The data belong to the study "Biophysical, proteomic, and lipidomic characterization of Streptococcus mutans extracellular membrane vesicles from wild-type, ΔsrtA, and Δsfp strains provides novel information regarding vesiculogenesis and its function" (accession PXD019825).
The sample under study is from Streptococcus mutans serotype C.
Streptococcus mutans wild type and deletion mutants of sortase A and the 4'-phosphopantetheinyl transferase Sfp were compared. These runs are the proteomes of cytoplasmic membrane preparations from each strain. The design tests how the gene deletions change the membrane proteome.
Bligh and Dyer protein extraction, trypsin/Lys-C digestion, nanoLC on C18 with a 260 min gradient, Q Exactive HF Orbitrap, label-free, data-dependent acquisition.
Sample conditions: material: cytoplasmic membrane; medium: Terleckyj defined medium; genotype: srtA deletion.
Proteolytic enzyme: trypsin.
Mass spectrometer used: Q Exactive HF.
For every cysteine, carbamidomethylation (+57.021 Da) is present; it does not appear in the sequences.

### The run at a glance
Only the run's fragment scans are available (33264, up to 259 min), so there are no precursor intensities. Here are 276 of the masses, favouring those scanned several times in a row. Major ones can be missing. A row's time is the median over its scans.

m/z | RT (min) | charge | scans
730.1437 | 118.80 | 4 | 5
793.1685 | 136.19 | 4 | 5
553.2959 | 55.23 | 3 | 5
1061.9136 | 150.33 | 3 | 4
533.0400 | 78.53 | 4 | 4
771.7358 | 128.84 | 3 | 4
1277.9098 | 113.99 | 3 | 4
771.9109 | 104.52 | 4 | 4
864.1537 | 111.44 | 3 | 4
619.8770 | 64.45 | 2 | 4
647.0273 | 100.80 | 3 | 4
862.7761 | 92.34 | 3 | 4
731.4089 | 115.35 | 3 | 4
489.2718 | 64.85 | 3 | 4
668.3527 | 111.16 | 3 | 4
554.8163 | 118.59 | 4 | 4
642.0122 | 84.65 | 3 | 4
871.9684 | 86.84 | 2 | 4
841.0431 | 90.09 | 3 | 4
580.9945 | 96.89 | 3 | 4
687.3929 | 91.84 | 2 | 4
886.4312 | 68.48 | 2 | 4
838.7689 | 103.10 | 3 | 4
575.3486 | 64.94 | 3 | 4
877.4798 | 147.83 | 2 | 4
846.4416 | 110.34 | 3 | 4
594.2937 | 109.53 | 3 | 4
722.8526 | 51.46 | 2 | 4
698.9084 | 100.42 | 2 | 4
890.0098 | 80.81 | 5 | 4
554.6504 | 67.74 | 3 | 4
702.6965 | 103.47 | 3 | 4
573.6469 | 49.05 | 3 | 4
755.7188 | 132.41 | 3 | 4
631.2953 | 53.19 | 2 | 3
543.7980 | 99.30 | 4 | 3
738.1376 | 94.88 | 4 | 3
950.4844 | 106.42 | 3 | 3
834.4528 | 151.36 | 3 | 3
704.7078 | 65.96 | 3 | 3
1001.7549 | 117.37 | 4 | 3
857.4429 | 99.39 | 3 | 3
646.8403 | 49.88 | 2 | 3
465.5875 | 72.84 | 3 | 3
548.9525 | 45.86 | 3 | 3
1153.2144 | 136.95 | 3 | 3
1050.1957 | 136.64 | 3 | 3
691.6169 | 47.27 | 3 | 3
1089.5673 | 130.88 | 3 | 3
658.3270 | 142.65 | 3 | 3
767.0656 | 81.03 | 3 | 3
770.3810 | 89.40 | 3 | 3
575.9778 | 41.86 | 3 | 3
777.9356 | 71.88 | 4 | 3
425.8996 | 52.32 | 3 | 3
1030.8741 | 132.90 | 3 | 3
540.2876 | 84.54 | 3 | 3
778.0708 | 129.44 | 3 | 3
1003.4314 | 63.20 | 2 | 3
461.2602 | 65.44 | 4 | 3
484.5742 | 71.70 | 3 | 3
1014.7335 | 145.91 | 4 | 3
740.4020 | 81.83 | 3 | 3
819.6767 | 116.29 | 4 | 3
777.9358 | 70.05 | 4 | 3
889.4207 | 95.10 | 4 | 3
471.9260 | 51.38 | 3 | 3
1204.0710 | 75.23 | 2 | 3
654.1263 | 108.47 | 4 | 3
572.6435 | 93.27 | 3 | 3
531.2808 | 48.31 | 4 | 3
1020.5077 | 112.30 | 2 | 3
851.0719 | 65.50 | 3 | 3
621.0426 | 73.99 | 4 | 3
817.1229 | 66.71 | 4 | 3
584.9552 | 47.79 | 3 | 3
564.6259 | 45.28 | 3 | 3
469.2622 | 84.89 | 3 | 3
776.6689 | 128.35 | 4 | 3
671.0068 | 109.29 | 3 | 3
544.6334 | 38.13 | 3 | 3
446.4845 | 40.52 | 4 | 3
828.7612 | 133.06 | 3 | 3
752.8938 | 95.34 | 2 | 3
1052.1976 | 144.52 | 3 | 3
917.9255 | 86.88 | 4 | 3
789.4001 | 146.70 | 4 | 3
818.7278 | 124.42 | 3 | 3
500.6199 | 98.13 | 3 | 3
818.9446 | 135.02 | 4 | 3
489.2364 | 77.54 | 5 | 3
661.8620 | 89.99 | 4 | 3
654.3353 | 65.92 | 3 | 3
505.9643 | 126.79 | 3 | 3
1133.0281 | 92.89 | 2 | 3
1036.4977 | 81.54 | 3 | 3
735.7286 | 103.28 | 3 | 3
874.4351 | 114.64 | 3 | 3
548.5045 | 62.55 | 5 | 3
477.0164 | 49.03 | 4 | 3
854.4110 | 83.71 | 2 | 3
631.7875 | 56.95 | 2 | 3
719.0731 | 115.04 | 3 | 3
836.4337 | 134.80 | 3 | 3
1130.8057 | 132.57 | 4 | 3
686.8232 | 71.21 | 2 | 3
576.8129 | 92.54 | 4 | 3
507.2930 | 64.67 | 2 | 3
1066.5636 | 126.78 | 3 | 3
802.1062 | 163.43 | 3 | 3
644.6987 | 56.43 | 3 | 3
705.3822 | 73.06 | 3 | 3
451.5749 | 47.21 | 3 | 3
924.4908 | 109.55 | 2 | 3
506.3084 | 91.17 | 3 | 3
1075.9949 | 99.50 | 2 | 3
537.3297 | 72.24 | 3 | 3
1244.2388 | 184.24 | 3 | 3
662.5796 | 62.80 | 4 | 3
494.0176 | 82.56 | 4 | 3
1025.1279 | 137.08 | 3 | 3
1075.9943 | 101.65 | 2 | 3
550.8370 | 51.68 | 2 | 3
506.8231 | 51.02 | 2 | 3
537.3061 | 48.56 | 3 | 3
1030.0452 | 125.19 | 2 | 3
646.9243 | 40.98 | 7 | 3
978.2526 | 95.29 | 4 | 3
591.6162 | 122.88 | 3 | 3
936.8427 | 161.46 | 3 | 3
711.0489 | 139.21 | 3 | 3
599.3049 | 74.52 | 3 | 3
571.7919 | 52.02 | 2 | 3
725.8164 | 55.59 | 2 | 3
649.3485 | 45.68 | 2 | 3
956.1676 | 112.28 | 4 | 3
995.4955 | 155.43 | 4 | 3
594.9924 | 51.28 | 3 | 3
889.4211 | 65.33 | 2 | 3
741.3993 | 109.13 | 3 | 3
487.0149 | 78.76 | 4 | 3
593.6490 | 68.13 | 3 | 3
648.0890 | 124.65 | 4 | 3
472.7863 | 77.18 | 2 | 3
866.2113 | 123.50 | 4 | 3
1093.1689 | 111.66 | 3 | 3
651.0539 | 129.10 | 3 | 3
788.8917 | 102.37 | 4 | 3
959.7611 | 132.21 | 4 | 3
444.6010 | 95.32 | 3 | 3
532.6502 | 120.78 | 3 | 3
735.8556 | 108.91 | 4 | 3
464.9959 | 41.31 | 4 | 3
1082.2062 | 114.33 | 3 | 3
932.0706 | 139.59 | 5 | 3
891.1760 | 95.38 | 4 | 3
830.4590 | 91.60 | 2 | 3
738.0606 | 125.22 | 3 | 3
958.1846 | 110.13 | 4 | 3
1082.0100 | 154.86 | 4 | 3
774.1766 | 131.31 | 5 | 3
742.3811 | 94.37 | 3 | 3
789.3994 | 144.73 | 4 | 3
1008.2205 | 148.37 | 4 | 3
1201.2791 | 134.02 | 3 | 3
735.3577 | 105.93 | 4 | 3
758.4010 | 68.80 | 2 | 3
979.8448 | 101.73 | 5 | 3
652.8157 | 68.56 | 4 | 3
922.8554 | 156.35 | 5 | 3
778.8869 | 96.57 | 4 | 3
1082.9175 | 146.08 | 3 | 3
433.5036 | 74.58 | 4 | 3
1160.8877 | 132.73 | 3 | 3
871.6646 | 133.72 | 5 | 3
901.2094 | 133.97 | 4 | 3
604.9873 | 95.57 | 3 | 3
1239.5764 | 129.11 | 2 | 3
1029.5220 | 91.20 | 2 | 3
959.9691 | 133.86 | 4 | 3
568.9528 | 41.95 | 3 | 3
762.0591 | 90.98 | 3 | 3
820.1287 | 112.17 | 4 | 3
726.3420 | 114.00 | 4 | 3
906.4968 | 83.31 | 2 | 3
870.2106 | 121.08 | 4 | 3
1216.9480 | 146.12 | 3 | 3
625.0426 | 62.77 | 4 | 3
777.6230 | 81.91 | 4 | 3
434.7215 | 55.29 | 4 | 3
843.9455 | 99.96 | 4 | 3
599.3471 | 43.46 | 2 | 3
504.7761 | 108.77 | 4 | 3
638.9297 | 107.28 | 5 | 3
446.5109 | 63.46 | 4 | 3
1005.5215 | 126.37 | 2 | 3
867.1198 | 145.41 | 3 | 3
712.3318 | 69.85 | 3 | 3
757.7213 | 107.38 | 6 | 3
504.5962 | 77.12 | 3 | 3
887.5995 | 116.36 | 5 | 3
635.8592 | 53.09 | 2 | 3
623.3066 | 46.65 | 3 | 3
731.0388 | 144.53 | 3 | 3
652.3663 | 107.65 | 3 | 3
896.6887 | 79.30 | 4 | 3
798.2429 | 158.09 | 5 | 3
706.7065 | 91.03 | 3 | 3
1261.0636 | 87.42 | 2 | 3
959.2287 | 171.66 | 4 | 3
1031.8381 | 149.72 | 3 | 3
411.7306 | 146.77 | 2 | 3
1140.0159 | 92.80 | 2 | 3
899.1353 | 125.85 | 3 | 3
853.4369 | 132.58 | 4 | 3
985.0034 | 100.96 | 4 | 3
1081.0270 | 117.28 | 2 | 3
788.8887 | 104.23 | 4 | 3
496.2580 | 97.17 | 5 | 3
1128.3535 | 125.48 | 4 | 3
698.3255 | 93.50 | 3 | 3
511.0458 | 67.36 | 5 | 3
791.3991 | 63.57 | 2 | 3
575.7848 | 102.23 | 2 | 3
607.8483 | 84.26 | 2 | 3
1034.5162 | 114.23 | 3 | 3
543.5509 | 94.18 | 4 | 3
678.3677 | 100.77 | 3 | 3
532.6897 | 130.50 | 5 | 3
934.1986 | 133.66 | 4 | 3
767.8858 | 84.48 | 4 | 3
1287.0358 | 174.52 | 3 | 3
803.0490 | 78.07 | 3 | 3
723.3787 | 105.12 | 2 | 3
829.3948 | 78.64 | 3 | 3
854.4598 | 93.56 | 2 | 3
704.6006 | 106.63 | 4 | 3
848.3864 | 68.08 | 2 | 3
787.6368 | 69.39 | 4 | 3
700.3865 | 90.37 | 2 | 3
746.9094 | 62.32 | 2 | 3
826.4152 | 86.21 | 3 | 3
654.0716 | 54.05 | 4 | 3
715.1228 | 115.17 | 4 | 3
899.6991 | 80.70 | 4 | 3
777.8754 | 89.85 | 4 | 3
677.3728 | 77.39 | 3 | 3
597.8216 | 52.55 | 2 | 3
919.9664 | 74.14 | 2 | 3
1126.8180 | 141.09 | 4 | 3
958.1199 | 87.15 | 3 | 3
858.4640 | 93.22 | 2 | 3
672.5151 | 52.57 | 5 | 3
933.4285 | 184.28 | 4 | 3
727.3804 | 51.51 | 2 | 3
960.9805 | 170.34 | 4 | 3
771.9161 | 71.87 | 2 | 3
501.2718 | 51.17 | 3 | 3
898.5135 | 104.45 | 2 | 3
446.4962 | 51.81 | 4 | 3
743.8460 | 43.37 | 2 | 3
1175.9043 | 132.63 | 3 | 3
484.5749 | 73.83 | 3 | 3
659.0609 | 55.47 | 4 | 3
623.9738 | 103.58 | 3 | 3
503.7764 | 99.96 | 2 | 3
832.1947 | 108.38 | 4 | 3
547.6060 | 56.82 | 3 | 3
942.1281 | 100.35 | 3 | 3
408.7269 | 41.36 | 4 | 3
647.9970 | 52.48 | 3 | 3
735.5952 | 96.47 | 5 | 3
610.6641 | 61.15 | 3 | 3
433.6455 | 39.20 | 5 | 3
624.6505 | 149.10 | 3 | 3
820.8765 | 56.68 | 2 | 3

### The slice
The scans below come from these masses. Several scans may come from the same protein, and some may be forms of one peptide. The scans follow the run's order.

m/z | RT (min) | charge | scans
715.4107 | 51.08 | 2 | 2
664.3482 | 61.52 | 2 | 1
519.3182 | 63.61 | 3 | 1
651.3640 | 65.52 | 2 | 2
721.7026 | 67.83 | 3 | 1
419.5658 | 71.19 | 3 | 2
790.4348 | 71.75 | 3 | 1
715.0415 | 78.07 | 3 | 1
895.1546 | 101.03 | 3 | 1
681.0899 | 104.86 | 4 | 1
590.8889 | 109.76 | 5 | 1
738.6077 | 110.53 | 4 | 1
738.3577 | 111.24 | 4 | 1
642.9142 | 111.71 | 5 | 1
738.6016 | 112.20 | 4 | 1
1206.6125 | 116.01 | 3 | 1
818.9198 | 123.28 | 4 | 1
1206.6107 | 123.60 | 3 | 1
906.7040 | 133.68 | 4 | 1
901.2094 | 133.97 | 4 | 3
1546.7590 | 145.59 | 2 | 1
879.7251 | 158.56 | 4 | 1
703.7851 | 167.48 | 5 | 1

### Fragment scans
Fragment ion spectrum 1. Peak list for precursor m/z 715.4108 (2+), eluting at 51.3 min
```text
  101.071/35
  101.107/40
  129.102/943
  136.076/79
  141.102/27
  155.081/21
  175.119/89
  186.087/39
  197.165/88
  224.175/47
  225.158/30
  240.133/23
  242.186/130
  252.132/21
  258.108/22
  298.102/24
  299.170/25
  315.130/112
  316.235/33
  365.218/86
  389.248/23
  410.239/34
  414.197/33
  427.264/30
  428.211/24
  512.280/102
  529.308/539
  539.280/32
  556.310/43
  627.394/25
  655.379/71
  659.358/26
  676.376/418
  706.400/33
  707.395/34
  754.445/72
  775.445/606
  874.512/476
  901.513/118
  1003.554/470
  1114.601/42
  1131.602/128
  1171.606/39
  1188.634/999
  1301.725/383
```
Assignments:
101.07: imm Q
101.11: a_1
155.08: int. PG
175.12: y_1
186.09: int. GQ
224.18: b_2-H2O
225.16: b_2-NH3
242.19: b_2
258.11: int. QE
299.17: int. LGQ
315.13: int. GQE
410.24: b_4-NH3
414.20: int. GQEV
427.26: b_4
428.21: int. LGQE
512.28: y_5-NH3
529.31: y_5
539.28: b_5-NH3
556.31: b_5
655.38: b_6
676.38: y_6
706.40: prec-H2O++
754.45: b_7
775.45: y_7
874.51: y_8
901.51: b_8
1003.55: y_9
1171.61: y_11-NH3
1188.63: y_11
1301.73: y_12
Rank 1: KLGQEVVFPGVTR
Posterior probability: 99%

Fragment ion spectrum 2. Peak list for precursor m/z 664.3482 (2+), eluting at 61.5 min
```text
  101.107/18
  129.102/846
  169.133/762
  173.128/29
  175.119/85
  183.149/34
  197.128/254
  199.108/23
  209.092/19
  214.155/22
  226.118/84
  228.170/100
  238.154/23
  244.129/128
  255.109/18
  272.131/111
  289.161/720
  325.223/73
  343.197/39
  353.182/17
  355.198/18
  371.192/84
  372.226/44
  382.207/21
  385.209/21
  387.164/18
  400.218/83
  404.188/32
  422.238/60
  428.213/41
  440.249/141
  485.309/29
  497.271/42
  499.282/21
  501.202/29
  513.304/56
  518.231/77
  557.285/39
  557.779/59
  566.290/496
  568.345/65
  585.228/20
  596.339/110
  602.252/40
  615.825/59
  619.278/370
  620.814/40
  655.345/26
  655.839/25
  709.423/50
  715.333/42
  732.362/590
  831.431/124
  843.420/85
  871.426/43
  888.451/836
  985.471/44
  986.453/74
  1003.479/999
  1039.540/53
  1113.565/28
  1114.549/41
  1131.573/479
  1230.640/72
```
Assignments:
101.11: imm K
169.13: a_2
175.12: y_1
197.13: b_2
228.17: int. VK
244.13: int. KD
289.16: y_2
325.22: b_3
343.20: int. VKD
385.21: int. DGVI
387.16: y_3-NH3
400.22: int. VKDG
404.19: y_3
422.24: b_4-H2O
440.25: b_4
497.27: b_5
501.20: y_4-NH3
518.23: y_4
557.29: y_10-H2O++
557.78: y_10-NH3++
566.29: y_10++
568.35: a_6
596.34: b_6
602.25: y_5-NH3
615.83: y_11++
619.28: y_5
655.35: prec-H2O++
655.84: prec-NH3++
709.42: b_7
715.33: y_6-NH3
732.36: y_6
831.43: y_7
871.43: y_8-NH3
888.45: y_8
985.47: y_9-H2O
986.45: y_9-NH3
1003.48: y_9
1039.54: b_10
1113.57: y_10-H2O
1114.55: y_10-NH3
1131.57: y_10
1230.64: y_11
Rank 1: PVKDGVITNDNR
Posterior probability: 99%

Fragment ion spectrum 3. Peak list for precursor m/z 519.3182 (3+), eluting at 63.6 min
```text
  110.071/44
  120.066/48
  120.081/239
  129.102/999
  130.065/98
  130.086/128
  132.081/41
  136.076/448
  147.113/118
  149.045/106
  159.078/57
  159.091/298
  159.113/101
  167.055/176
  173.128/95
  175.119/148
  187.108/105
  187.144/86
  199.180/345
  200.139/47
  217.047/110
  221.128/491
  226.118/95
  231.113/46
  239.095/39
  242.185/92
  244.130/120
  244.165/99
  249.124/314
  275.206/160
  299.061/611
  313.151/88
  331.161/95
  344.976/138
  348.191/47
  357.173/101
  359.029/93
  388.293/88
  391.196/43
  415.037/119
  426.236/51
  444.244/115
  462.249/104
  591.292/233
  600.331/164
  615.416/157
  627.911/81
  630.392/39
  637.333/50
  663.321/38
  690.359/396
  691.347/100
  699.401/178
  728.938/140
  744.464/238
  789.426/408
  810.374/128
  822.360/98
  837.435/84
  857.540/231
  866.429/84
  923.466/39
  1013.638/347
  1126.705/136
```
Assignments:
129.10: y_1-H2O
130.09: y_1-NH3
147.11: y_1
159.11: a_2
187.11: b_2
275.21: y_2
313.15: int. SDK-H2O
331.16: int. SDK
357.17: int. IEN
388.29: y_3
444.24: int. SDKI
600.33: b_6
615.42: y_5
627.91: y_11++
699.40: b_7
728.94: y_13++
744.46: y_6
857.54: y_7
1013.64: y_9
1126.71: y_10
Rank 1: VSDKIGVIENLLKK
Posterior probability: 99%
Probable co-eluting peptide: TFVVEVMGR, 2+, precursor 519.28. Ions: y_1 175.12, b_2 249.12, b_3 348.19, y_4 462.25, y_5 591.29, y_6 690.36, y_7 789.43

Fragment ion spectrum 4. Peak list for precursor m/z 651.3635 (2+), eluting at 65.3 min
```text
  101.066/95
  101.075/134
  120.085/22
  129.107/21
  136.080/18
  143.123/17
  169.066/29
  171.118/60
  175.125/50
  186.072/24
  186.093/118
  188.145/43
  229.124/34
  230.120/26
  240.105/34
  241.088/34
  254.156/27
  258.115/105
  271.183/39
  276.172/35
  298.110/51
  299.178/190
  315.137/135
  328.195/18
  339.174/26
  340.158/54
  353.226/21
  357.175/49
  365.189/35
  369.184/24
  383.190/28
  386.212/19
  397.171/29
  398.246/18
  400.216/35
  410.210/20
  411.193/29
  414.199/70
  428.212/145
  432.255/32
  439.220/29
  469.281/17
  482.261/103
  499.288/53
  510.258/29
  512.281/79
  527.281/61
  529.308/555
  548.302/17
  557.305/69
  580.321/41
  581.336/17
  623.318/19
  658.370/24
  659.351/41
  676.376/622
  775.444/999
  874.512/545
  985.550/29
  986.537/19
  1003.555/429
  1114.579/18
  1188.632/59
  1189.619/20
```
Against scan 1, the neutral mass is about 128.09 Da lighter. The peaks in common include scan 1's y_5, y_6, y_7, y_8, y_9 and y_11. Shifted by that mass: that scan's b_5 to 428.21 (b_4 here), b_6 to 527.28 (b_5 here).
Assignments:
357.18: int. QEV
400.22: a_4
414.20: int. GQEV
428.21: b_4
432.26: y_4
499.29: a_5
510.26: b_5-NH3
512.28: y_5-NH3
527.28: b_5
529.31: y_5
557.31: y_10-H2O++
658.37: y_6-H2O
659.35: y_6-NH3
676.38: y_6
775.44: y_7
874.51: y_8
985.55: y_9-H2O
986.54: y_9-NH3
1003.56: y_9
1114.58: y_10-NH3
1188.63: y_11
Rank 1: LGQEVVFPGVTR
Posterior probability: 99%

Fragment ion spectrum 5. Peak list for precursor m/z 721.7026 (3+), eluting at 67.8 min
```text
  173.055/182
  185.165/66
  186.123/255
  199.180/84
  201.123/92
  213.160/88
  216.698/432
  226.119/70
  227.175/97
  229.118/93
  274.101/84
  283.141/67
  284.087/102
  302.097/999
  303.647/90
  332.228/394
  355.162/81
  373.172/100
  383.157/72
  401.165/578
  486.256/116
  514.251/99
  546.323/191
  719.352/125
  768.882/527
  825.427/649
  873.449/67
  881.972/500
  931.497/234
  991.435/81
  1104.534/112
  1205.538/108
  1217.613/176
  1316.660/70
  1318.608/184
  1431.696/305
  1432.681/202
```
Assignments:
173.06: b_2
185.17: int. VL-CO
186.12: int. GK
199.18: int. LL-CO
201.12: int. EV-CO
213.16: int. VL
227.18: int. LL
229.12: int. EV
274.10: a_3
284.09: b_3-H2O
302.10: b_3
332.23: y_3
373.17: a_4
383.16: b_4-H2O
401.17: b_4
486.26: a_5
514.25: b_5
546.32: y_5
719.35: y_12++
768.88: y_13++
825.43: y_14++
873.45: y_15-NH3++
881.97: y_15++
931.50: y_16++
Rank 1: N(deam)GEVLLVENTRFEDVDGKK
Posterior probability: 90%

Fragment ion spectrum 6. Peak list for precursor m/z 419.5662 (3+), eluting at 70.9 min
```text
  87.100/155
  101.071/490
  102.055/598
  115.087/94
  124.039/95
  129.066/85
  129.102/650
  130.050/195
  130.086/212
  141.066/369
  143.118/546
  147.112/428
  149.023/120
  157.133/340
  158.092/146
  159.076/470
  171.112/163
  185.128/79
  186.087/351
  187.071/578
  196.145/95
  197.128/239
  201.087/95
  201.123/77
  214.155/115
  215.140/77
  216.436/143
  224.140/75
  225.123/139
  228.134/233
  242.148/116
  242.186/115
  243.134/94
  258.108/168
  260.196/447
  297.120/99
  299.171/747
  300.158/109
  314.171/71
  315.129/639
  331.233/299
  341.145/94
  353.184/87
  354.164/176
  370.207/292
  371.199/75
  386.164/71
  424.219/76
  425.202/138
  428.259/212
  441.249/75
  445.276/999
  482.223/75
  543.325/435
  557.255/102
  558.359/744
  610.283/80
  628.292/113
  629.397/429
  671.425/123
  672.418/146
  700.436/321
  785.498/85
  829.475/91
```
Assignments:
101.07: imm Q
102.06: imm E
129.10: y_1-H2O
130.09: y_1-NH3
147.11: y_1
159.08: a_2
187.07: b_2
242.19: y_2-H2O
260.20: y_2
297.12: b_3-H2O
299.17: int. AIN
314.17: int. LEA
315.13: b_3
331.23: y_3
370.21: int. AAIN
445.28: y_4
557.26: b_5
558.36: y_5
610.28: b_6-H2O
628.29: b_6
629.40: y_6
700.44: y_7
829.48: y_8
Rank 1: GEQLEAAINALK
Posterior probability: 99%

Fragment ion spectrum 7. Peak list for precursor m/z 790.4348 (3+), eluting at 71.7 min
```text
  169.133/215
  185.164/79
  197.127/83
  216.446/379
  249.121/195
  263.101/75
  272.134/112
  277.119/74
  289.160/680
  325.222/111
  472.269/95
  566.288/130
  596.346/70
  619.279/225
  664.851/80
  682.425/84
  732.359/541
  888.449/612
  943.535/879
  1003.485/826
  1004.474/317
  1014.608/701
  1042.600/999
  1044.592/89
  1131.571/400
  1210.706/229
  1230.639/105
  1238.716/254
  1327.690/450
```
Relative to scan 2, this peptide measures about 1041.60 Da heavier. Shared peaks include scan 2's y_2, y_5, y_6, y_8, y_9, y_10, y_10++ and y_11. Shifted by that mass: scan 2's b_2 to 1238.72 (b_11 here).
Assignments:
169.13: int. VP-CO
185.16: a_2
197.13: int. VP
263.10: int. DF
272.13: y_2-NH3
289.16: y_2
325.22: int. PVK
472.27: b_8++
566.29: y_10++
619.28: y_5
682.43: b_6
732.36: y_6
888.45: y_8
943.54: b_8
1003.49: y_9
1014.61: a_9
1042.60: b_9
1131.57: y_10
1230.64: y_11
1238.72: b_11
1327.69: y_12
Rank 1: VLVRVDFNVPVKDGVITNDNR
Posterior probability: 99%

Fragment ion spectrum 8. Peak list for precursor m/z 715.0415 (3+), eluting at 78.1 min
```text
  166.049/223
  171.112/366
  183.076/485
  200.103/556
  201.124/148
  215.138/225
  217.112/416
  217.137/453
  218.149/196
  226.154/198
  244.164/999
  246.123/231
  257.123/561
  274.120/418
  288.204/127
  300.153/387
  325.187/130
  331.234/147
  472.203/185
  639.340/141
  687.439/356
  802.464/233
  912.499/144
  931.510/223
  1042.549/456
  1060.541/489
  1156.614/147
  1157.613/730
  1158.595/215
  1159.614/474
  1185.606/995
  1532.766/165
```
Assignments:
183.08: b_2-NH3
200.10: b_2
201.12: y_2-NH3
218.15: y_2
257.12: b_3
300.15: int. GIE
331.23: y_3
687.44: y_6
802.46: y_7
931.51: y_8
1042.55: y_9-H2O
1060.54: y_9
1159.61: y_10
Rank 1: AQGIEIGDSLVEEDKLDIAK
Posterior probability: 90%

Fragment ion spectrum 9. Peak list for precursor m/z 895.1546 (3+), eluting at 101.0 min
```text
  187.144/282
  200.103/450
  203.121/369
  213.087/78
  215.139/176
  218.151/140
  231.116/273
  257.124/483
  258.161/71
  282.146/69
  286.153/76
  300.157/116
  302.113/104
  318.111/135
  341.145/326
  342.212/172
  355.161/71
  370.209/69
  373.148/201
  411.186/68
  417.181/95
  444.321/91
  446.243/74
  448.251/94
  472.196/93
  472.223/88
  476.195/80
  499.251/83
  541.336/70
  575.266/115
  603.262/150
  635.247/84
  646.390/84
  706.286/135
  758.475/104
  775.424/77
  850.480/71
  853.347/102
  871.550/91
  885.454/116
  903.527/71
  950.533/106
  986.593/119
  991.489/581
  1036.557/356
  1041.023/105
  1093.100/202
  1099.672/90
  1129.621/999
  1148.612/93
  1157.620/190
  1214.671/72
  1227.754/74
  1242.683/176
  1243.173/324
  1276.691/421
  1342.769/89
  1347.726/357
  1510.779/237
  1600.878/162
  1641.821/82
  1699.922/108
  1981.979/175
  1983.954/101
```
Compared with scan 8, this peptide measures about 540.34 Da heavier. Shared peaks include scan 8's b_2, b_3 and y_2. Moved by the same mass: that scan's y_6 to 1227.75 (y_11 here), y_9 to 1600.88 (y_14 here).
Assignments:
200.10: b_2
218.15: y_2
257.12: b_3
282.15: int. GIE-H2O
300.16: int. GIE
342.21: a_4
370.21: b_4
444.32: y_4
499.25: b_5
541.34: y_5-H2O
758.48: y_7
850.48: y_15++
871.55: y_8
950.53: y_17++
986.59: y_9
1036.56: y_19++
1093.10: y_20++
1099.67: y_10
1148.61: y_21-H2O++
1157.62: y_21++
1227.75: y_11
1242.68: y_23++
1600.88: y_14
Rank 1: AQGIEIGDSLVEEDKLDIAKDLLAK
Posterior probability: 99%
Probable co-eluting peptide: VMADWVPDQMYAFPEKEVVTATR, 3+, precursor 895.10. Ions: b_2 231.12, b_4 417.18, y_4 448.25, b_5 603.26, y_6 646.39, y_8 903.53, y_10 1129.62, y_11 1276.69, y_12 1347.73, y_13 1510.78, y_14 1641.82, y_17 1981.98

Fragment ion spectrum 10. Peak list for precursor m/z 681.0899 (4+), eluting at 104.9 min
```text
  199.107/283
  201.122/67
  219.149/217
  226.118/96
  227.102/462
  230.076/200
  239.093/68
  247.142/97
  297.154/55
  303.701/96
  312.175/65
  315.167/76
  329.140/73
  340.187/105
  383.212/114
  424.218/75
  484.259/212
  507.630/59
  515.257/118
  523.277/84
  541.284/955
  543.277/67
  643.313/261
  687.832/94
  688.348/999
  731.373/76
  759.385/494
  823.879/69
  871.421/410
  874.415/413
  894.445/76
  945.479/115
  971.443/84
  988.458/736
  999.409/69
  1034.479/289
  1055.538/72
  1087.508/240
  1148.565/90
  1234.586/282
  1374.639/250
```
Assignments:
199.11: a_2
201.12: int. SL
219.15: int. FV-CO
227.10: b_2
230.08: int. ND
247.14: int. FV
312.18: y_2
340.19: b_3
383.21: y_3
484.26: y_4
523.28: y_5-H2O
541.28: y_5
687.83: b_13++
688.35: y_6
759.39: y_7
874.42: y_8
945.48: b_8
988.46: y_9
1087.51: y_10
1234.59: y_11
1374.64: b_13
Rank 1: PELGKYWASLGDGIFVNDAFGTAHR
Posterior probability: 99%

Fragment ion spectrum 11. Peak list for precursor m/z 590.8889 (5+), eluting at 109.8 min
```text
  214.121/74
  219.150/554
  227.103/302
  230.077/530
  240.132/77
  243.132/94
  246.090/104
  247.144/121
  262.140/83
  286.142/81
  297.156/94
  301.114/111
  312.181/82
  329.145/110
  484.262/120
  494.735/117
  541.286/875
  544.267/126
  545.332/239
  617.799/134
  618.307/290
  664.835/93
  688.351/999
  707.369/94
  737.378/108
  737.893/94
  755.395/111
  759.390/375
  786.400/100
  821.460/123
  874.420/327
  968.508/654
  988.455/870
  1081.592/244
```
Relative to scan 10, the neutral mass is about 229.08 Da heavier. Recurring here: that scan's y_2, y_4, y_5, y_6, y_7, y_8 and y_9.
Assignments:
214.12: int. VN
219.15: int. FV-CO
227.10: int. PE
230.08: b_2
243.13: int. EL
247.14: int. FV
262.14: y_5-H2O++
286.14: int. LGD
301.11: int. NDA
312.18: y_2
329.15: int. VND
484.26: y_4
494.74: y_9++
541.29: y_5
544.27: y_10++
617.80: y_11++
688.35: y_6
759.39: y_7
874.42: y_8
988.46: y_9
Rank 1: NDPELGKYWASLGDGIFVNDAFGTAHR
Posterior probability: 90%

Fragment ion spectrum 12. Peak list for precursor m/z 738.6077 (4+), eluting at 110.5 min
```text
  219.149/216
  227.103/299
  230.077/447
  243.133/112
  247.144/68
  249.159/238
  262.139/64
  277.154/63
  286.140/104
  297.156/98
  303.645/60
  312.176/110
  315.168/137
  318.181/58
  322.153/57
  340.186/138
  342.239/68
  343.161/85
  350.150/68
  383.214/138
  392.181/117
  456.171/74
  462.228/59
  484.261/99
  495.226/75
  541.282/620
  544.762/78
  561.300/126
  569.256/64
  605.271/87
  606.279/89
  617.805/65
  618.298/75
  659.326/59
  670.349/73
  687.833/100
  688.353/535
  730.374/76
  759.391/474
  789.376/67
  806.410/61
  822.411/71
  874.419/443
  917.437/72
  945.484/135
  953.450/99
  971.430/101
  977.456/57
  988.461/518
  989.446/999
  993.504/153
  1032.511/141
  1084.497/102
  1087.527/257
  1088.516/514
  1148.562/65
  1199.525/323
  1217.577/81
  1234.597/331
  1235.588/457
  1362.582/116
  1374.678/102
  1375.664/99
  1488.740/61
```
Relative to scan 11, this peptide measures about 0.99 Da heavier. Shared peaks include that scan's b_2, y_2, y_4, y_5, y_6, y_7 and y_8. Moved by the same mass, divided by the ion's charge: that scan's y_9 to 989.45, y_9++ to 495.23, y_10++ to 544.76, y_11++ to 618.30.
Assignments:
219.15: int. FV-CO
227.10: int. PE
230.08: b_2
243.13: int. EL
247.14: int. FV
262.14: y_5-H2O++
286.14: int. LGD
312.18: y_2
318.18: int. GIF
322.15: int. YW-CO
340.19: int. PEL
343.16: int. LGDG
350.15: int. YW
383.21: y_3
456.17: b_4
484.26: y_4
495.23: y_9++
541.28: y_5
544.76: y_10++
569.26: b_5
618.30: y_11++
670.35: y_6-H2O
687.83: b_12++
688.35: y_6
759.39: y_7
789.38: y_15++
874.42: y_8
917.44: b_8
971.43: y_9-H2O
989.45: y_9
1088.52: y_10
1217.58: y_11-H2O
1234.60: b_23++
1235.59: y_11
1374.68: b_12
Rank 1: NDPELGKYWASLGDGIFVN(deam)DAFGTAHR
Posterior probability: 80%
Close rivals: NDPELGKYWASLGDGIFVNDAFGTAHR selected as M+1 - 15%
A deamidated peptide is hard to tell from a heavier isotope of the unmodified one.

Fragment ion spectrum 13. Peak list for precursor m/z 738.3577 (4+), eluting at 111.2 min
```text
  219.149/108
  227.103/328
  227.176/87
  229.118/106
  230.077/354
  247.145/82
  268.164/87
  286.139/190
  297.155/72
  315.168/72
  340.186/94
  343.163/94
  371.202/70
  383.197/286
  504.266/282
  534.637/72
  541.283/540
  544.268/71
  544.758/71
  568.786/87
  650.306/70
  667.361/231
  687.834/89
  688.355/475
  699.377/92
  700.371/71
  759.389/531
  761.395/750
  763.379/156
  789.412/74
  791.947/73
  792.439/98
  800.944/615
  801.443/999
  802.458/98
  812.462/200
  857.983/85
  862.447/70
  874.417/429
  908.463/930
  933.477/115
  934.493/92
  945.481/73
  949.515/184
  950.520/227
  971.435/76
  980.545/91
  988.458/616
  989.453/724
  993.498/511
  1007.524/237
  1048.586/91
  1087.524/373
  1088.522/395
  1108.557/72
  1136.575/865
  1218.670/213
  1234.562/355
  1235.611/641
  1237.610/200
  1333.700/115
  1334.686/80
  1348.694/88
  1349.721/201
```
Same neutral mass as scan 11, at another charge. Shared peaks include scan 11's b_2, y_5, y_6, y_7, y_8, y_9 and y_10++.
Assignments:
230.08: b_2
286.14: int. LGD
340.19: int. PEL
343.16: int. LGDG
541.28: y_5
544.27: y_10++
687.83: b_12++
688.36: y_6
759.39: y_7
874.42: y_8
971.44: y_9-NH3
988.46: y_9
989.45: y_9 isotope
1087.52: y_10
1088.52: y_10 isotope
Rank 1: NDPELGKYWASLGDGIFVNDAFGTAHR
Posterior probability: 90%

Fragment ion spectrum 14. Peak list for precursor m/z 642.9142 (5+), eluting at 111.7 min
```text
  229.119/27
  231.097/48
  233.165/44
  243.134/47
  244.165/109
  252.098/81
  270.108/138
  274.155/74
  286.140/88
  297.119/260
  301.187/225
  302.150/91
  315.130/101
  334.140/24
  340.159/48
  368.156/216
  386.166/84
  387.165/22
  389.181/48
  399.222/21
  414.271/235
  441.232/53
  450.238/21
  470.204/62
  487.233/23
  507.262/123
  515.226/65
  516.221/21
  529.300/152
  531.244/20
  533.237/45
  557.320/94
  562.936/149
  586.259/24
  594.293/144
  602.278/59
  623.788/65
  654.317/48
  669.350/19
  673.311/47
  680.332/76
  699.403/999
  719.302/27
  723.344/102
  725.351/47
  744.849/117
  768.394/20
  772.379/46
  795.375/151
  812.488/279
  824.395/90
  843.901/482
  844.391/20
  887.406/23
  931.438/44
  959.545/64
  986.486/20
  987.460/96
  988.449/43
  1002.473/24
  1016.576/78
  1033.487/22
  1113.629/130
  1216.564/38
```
Assignments:
229.12: int. EV
231.10: int. TE
244.17: y_2
270.11: int. DPG
286.14: int. AVD
297.12: b_3-H2O
301.19: y_3
302.15: int. PGF
315.13: b_3
334.14: int. FAD
368.16: b_4-H2O
386.17: b_4
399.22: int. LGLD
414.27: y_4
515.23: b_5-H2O
529.30: y_5
533.24: b_5
557.32: y_11++
586.26: b_6-H2O
699.40: y_7
719.30: b_7
812.49: y_8
1016.58: y_10
1113.63: y_11
Rank 1: EANAFADYTEVKDTEGAAVDPGFLGLDIGPK
Posterior probability: 90%

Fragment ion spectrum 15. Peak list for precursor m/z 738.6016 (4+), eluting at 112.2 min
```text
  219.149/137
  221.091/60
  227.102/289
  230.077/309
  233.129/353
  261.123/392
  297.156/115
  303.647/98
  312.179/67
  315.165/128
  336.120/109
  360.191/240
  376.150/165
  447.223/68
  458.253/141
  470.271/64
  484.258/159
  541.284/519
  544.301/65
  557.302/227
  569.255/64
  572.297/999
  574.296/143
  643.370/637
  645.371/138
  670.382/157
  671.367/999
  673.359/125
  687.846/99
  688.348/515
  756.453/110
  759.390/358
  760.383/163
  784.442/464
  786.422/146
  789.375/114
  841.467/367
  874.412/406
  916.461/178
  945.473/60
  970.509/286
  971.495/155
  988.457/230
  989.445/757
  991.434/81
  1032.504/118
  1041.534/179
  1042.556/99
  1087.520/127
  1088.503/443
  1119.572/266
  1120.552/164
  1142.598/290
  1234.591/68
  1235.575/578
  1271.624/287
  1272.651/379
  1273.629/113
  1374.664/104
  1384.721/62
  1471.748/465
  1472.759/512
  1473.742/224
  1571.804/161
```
Against scan 11, this peptide measures about 0.97 Da heavier. Shared peaks include scan 11's b_2, y_2, y_4, y_5, y_6, y_7 and y_8. Moved by the same mass: that scan's y_9 to 989.45.
Assignments:
230.08: b_2
312.18: y_2
484.26: y_4
541.28: y_5
569.26: b_5
687.85: b_12++
688.35: y_6
759.39: y_7
789.38: y_15++
874.41: y_8
989.45: y_9
1088.50: y_10
1234.59: b_23++
1235.58: y_11
1374.66: b_12
Rank 1: NDPELGKYWASLGDGIFVN(deam)DAFGTAHR
Posterior probability: 90%

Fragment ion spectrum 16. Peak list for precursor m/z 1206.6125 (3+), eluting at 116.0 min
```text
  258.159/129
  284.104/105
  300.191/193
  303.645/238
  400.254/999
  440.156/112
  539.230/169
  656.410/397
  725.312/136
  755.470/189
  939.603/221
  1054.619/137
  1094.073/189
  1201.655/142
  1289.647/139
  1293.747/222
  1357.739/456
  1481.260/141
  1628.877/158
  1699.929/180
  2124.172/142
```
Assignments:
300.19: b_3
400.25: y_4
656.41: y_6
755.47: y_7
939.60: y_9
1054.62: y_10
1094.07: y_21++
1201.66: y_11
1293.75: y_13-CH4SO
1357.74: y_13
1481.26: y_28++
1628.88: y_16
1699.93: y_17
Rank 1: TVVWNGPMGVFENPDFQAGTIGVM(ox)DAIVKQPGVK
Posterior probability: 90%

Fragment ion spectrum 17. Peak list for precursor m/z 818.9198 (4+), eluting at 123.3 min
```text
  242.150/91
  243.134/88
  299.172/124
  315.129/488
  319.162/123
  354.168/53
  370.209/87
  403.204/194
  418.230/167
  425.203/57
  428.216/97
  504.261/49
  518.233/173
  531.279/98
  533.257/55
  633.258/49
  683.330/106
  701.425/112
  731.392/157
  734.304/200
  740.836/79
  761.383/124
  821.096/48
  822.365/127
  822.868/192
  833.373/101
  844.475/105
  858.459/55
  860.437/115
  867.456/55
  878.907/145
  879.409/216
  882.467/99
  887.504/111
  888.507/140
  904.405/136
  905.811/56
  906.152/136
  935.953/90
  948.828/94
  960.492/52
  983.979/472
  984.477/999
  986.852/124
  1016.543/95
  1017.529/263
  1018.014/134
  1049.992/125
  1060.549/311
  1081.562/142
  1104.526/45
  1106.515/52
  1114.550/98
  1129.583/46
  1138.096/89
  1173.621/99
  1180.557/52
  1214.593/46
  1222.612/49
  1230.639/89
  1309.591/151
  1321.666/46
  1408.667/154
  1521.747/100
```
Assignments:
299.17: int. AIN
315.13: b_3
319.16: y_3
370.21: int. AAIN
418.23: y_4
428.22: b_4
533.26: y_5
761.38: y_13++
858.46: y_23+++
867.46: y_15++
905.81: y_25+++
906.15: y_25+++ isotope
948.83: y_26+++
960.49: y_17++
1081.56: y_19++
1129.58: y_20-NH3++
1138.10: y_20++
1173.62: y_21++
1180.56: y_10
1230.64: y_22++
1309.59: y_11
1408.67: y_12
1521.75: y_13
Rank 1: GEQLEAAINALKNGEVLLVENTRFEDVDGK selected as M+1
Posterior probability: 45%
Close rivals: GEQLEAAIN(deam)ALKNGEVLLVENTRFEDVDGK - 30%
A deamidated peptide is hard to tell from a heavier isotope of the unmodified one.

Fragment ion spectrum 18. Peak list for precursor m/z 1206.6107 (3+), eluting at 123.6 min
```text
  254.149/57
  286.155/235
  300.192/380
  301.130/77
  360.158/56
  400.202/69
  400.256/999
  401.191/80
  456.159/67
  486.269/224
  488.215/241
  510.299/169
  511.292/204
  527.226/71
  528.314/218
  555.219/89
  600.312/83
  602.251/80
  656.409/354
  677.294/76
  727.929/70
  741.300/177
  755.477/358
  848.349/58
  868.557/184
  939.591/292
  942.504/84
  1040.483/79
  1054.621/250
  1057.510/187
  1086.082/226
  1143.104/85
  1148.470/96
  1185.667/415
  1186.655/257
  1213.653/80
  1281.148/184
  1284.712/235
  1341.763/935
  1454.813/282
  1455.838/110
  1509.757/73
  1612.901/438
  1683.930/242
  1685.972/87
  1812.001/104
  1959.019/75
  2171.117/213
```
Same precursor as scan 16, but 8 min later. A modification may sit on another residue here, which would move the fragments between the two sites. The peaks in common include that scan's b_3, y_4, y_6, y_7, y_9 and y_10.
Assignments:
254.15: int. PGV
286.16: int. VW
300.19: b_3
301.13: int. WN
400.26: y_4
486.27: b_4
488.22: int. FENP
511.29: y_5-NH3
528.31: y_5
600.31: b_5
656.41: y_6
677.29: int. PM(ox)GVFE
727.93: y_14++
755.48: y_7
868.56: y_8
939.59: y_9
1040.48: b_10-NH3
1054.62: y_10
1057.51: b_10
1086.08: y_21++
1143.10: y_22++
1185.67: y_11
1281.15: y_24++
1284.71: y_12
1341.76: y_13
1454.81: y_14
1509.76: y_29++
1612.90: y_16
1683.93: y_17
1812.00: y_18
2171.12: y_21
Rank 1: TVVWNGPM(ox)GVFENPDFQAGTIGVMDAIVKQPGVK
Posterior probability: 99%

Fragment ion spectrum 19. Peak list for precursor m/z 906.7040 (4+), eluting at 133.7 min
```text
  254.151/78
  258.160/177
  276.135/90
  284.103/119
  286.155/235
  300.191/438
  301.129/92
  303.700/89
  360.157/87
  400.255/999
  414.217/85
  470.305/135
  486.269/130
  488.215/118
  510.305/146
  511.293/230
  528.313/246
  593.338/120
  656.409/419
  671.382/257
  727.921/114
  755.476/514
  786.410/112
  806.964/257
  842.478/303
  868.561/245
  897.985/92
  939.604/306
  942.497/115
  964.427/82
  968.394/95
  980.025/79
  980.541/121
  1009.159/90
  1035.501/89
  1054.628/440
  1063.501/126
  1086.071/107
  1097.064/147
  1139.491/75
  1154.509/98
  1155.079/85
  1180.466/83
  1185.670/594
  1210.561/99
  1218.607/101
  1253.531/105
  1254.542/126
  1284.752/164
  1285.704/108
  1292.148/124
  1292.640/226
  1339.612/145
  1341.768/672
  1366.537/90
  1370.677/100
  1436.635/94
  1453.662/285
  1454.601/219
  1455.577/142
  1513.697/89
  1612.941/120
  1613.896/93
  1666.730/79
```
Compared with scan 16, this peptide measures about 5.97 Da heavier. Shared peaks include that scan's b_3, y_4, y_6, y_7, y_9 and y_10.
Assignments:
254.15: int. PGV
258.16: int. VW-CO
276.14: int. FQ
286.16: int. VW
300.19: b_3
301.13: int. WN
360.16: int. PDF
400.26: y_4
470.31: y_9++
486.27: b_4
488.22: int. PDFQ
511.29: y_5-NH3
528.31: y_5
593.34: y_11++
656.41: y_6
671.38: y_13++
727.92: y_14++
755.48: y_7
806.96: y_16++
842.48: y_17++
868.56: y_8
897.99: y_18-NH3++
939.60: y_9
980.03: y_19++
1054.63: y_10
1086.07: y_21++
1185.67: y_11
1218.61: y_23++
1284.75: y_12
1292.15: y_24++
1292.64: y_24++ isotope
1339.61: b_12
1341.77: y_13
1436.64: b_13-NH3
1453.66: b_13
Rank 1: TVVWNGPMGVFENPDFQAGTIGVMDAIVKQPGVK with a sodium ion in place of a proton (+21.982 Da); the site is not settled
Posterior probability: 90%

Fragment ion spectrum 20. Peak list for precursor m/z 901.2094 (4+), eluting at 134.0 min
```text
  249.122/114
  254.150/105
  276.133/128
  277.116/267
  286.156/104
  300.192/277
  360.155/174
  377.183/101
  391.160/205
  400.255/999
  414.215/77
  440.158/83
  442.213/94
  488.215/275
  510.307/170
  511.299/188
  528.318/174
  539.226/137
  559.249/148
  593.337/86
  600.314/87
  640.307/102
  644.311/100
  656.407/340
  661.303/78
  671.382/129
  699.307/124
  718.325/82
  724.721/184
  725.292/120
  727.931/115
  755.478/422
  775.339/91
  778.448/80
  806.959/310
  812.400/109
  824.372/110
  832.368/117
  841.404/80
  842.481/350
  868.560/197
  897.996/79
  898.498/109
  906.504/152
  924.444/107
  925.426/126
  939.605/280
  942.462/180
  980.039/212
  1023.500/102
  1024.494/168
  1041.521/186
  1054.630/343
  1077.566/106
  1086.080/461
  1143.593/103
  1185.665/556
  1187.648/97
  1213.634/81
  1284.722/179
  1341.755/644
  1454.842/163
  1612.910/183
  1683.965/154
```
Relative to scan 18, this peptide measures about 16.00 Da lighter. Shared peaks include scan 18's y_10, y_11, y_12, y_13, y_14, y_14++, y_16 and y_21++. Shifted by that mass: scan 18's b_10 to 1041.52.
Assignments:
249.12: int. FE-CO
254.15: int. PGV
276.13: int. FQ
277.12: int. FE
286.16: int. VW
300.19: b_3
360.16: int. PDF
391.16: int. FEN
400.26: y_4
488.22: int. FENP
528.32: y_5
559.25: int. PDFQA
593.34: y_11++
600.31: b_5
640.31: b_6-NH3
656.41: y_6
661.30: int. PMGVFE
671.38: y_13++
727.93: y_14++
755.48: y_7
778.45: y_15++
806.96: y_16++
842.48: y_17++
868.56: y_8
898.00: y_18-NH3++
898.50: y_18-NH3++ isotope
906.50: y_18++
924.44: b_9-H2O
925.43: b_9-NH3
939.61: y_9
980.04: y_19++
1023.50: b_10-H2O
1024.49: b_10-NH3
1041.52: b_10
1054.63: y_10
1077.57: y_21-NH3++
1086.08: y_21++
1185.67: y_11
1284.72: y_12
1341.76: y_13
1454.84: y_14
1612.91: y_16
Rank 1: TVVWNGPMGVFENPDFQAGTIGVMDAIVKQPGVK
Posterior probability: 99%

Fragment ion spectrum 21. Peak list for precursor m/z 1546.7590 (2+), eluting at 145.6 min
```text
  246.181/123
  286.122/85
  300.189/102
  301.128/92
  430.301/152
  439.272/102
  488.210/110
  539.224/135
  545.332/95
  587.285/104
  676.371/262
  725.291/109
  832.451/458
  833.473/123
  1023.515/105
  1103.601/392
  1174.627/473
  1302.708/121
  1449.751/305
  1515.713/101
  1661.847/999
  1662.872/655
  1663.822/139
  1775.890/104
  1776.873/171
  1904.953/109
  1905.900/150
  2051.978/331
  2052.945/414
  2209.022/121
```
Relative to scan 20, this peptide measures about 509.31 Da lighter. Recurring here: scan 20's b_3. Shifted by that mass: that scan's y_9 to 430.30 (y_4 here), y_10 to 545.33 (y_5 here), y_11 to 676.37 (y_6 here), y_13 to 832.45 (y_8 here), y_16 to 1103.60 (y_11 here).
Assignments:
246.18: y_2
286.12: int. GPM
300.19: b_3
301.13: int. WN
430.30: y_4
488.21: int. FENP
545.33: y_5
676.37: y_6
832.45: y_8
1023.52: b_10-H2O
1103.60: y_11
1174.63: y_12
1302.71: y_13
1449.75: y_14
1661.85: y_16
1775.89: y_17
1904.95: y_18
2051.98: y_19
Rank 1: TVVWNGPMGVFENPDFQAGTIGVMDAIVK
Posterior probability: 99%

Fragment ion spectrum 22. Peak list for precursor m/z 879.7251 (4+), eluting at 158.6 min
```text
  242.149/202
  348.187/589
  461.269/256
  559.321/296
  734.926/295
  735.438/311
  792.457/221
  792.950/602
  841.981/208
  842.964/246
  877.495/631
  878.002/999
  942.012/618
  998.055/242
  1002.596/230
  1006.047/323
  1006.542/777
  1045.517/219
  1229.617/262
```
Assignments:
242.15: b_3
348.19: y_4
461.27: y_5
559.32: b_6
734.93: y_14++
841.98: y_16++
877.50: y_17++
878.00: y_17++ isotope
942.01: y_18++
1002.60: y_10
1006.05: y_19++
1045.52: b_10
Rank 1: AVAGFLLEN(deam)EIAYIQEAVDNPVRPFIAILGGSK
Posterior probability: 35%

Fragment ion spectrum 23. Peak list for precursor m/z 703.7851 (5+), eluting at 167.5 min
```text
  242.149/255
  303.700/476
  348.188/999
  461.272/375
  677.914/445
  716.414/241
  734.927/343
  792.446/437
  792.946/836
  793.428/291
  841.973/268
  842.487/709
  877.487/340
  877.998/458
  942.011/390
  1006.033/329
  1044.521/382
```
Assignments:
242.15: b_3
348.19: y_4
461.27: y_5
677.91: y_13++
734.93: y_14++
792.45: y_15++
841.97: y_16++
877.49: y_17++
942.01: y_18++
1006.03: y_19++
1044.52: b_10
Rank 1: AVAGFLLENEIAYIQEAVDNPVRPFIAILGGSK
Posterior probability: 90%

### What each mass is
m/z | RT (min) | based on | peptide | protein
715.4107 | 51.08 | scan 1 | KLGQEVVFPGVTR | a variant or close relative of pgk
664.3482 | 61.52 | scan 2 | PVKDGVITNDNR | pgk
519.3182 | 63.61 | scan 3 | VSDKIGVIENLLKK | pgk
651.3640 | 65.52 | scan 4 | LGQEVVFPGVTR | a variant or close relative of pgk
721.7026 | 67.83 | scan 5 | N(deam)GEVLLVENTRFEDVDGKK | pgk
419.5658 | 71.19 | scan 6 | GEQLEAAINALK | pgk
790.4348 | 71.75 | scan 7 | VLVRVDFNVPVKDGVITNDNR | pgk
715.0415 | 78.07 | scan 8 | AQGIEIGDSLVEEDKLDIAK | pgk
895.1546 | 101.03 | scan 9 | AQGIEIGDSLVEEDKLDIAKDLLAK | pgk
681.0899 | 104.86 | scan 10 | PELGKYWASLGDGIFVNDAFGTAHR | pgk
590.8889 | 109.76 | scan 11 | NDPELGKYWASLGDGIFVNDAFGTAHR | pgk
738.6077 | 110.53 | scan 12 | NDPELGKYWASLGDGIFVN(deam)DAFGTAHR (uncertain) | pgk
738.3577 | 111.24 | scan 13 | NDPELGKYWASLGDGIFVNDAFGTAHR | pgk
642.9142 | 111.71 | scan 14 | EANAFADYTEVKDTEGAAVDPGFLGLDIGPK | pgk
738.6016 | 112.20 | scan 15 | NDPELGKYWASLGDGIFVN(deam)DAFGTAHR | pgk
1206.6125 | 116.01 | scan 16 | TVVWNGPMGVFENPDFQAGTIGVM(ox)DAIVKQPGVK | pgk
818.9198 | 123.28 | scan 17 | GEQLEAAINALKNGEVLLVENTRFEDVDGK selected as M+1 (only a guess) | pgk, if the peptide is right
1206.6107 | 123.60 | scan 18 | TVVWNGPM(ox)GVFENPDFQAGTIGVMDAIVKQPGVK | pgk
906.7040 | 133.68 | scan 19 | TVVWNGPMGVFENPDFQAGTIGVMDAIVKQPGVK with a sodium ion in place of a proton (+21.982 Da) (unlocalised) | pgk
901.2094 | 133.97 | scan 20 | TVVWNGPMGVFENPDFQAGTIGVMDAIVKQPGVK | pgk
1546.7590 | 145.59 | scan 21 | TVVWNGPMGVFENPDFQAGTIGVMDAIVK | pgk
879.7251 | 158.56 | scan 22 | AVAGFLLEN(deam)EIAYIQEAVDNPVRPFIAILGGSK (only a guess) | pgk, if the peptide is right
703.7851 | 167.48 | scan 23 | AVAGFLLENEIAYIQEAVDNPVRPFIAILGGSK | pgk

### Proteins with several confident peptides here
- Scans 1, 2, 3, 4, 5, 6, 7, 8, 9, 10, 11, 12, 13, 14, 15, 16, 18, 19, 20, 21 and 23: 15 peptides of Phosphoglycerate kinase (pgk, Q8DVV2) or of its close relatives. Scans 17 and 22 may belong here too.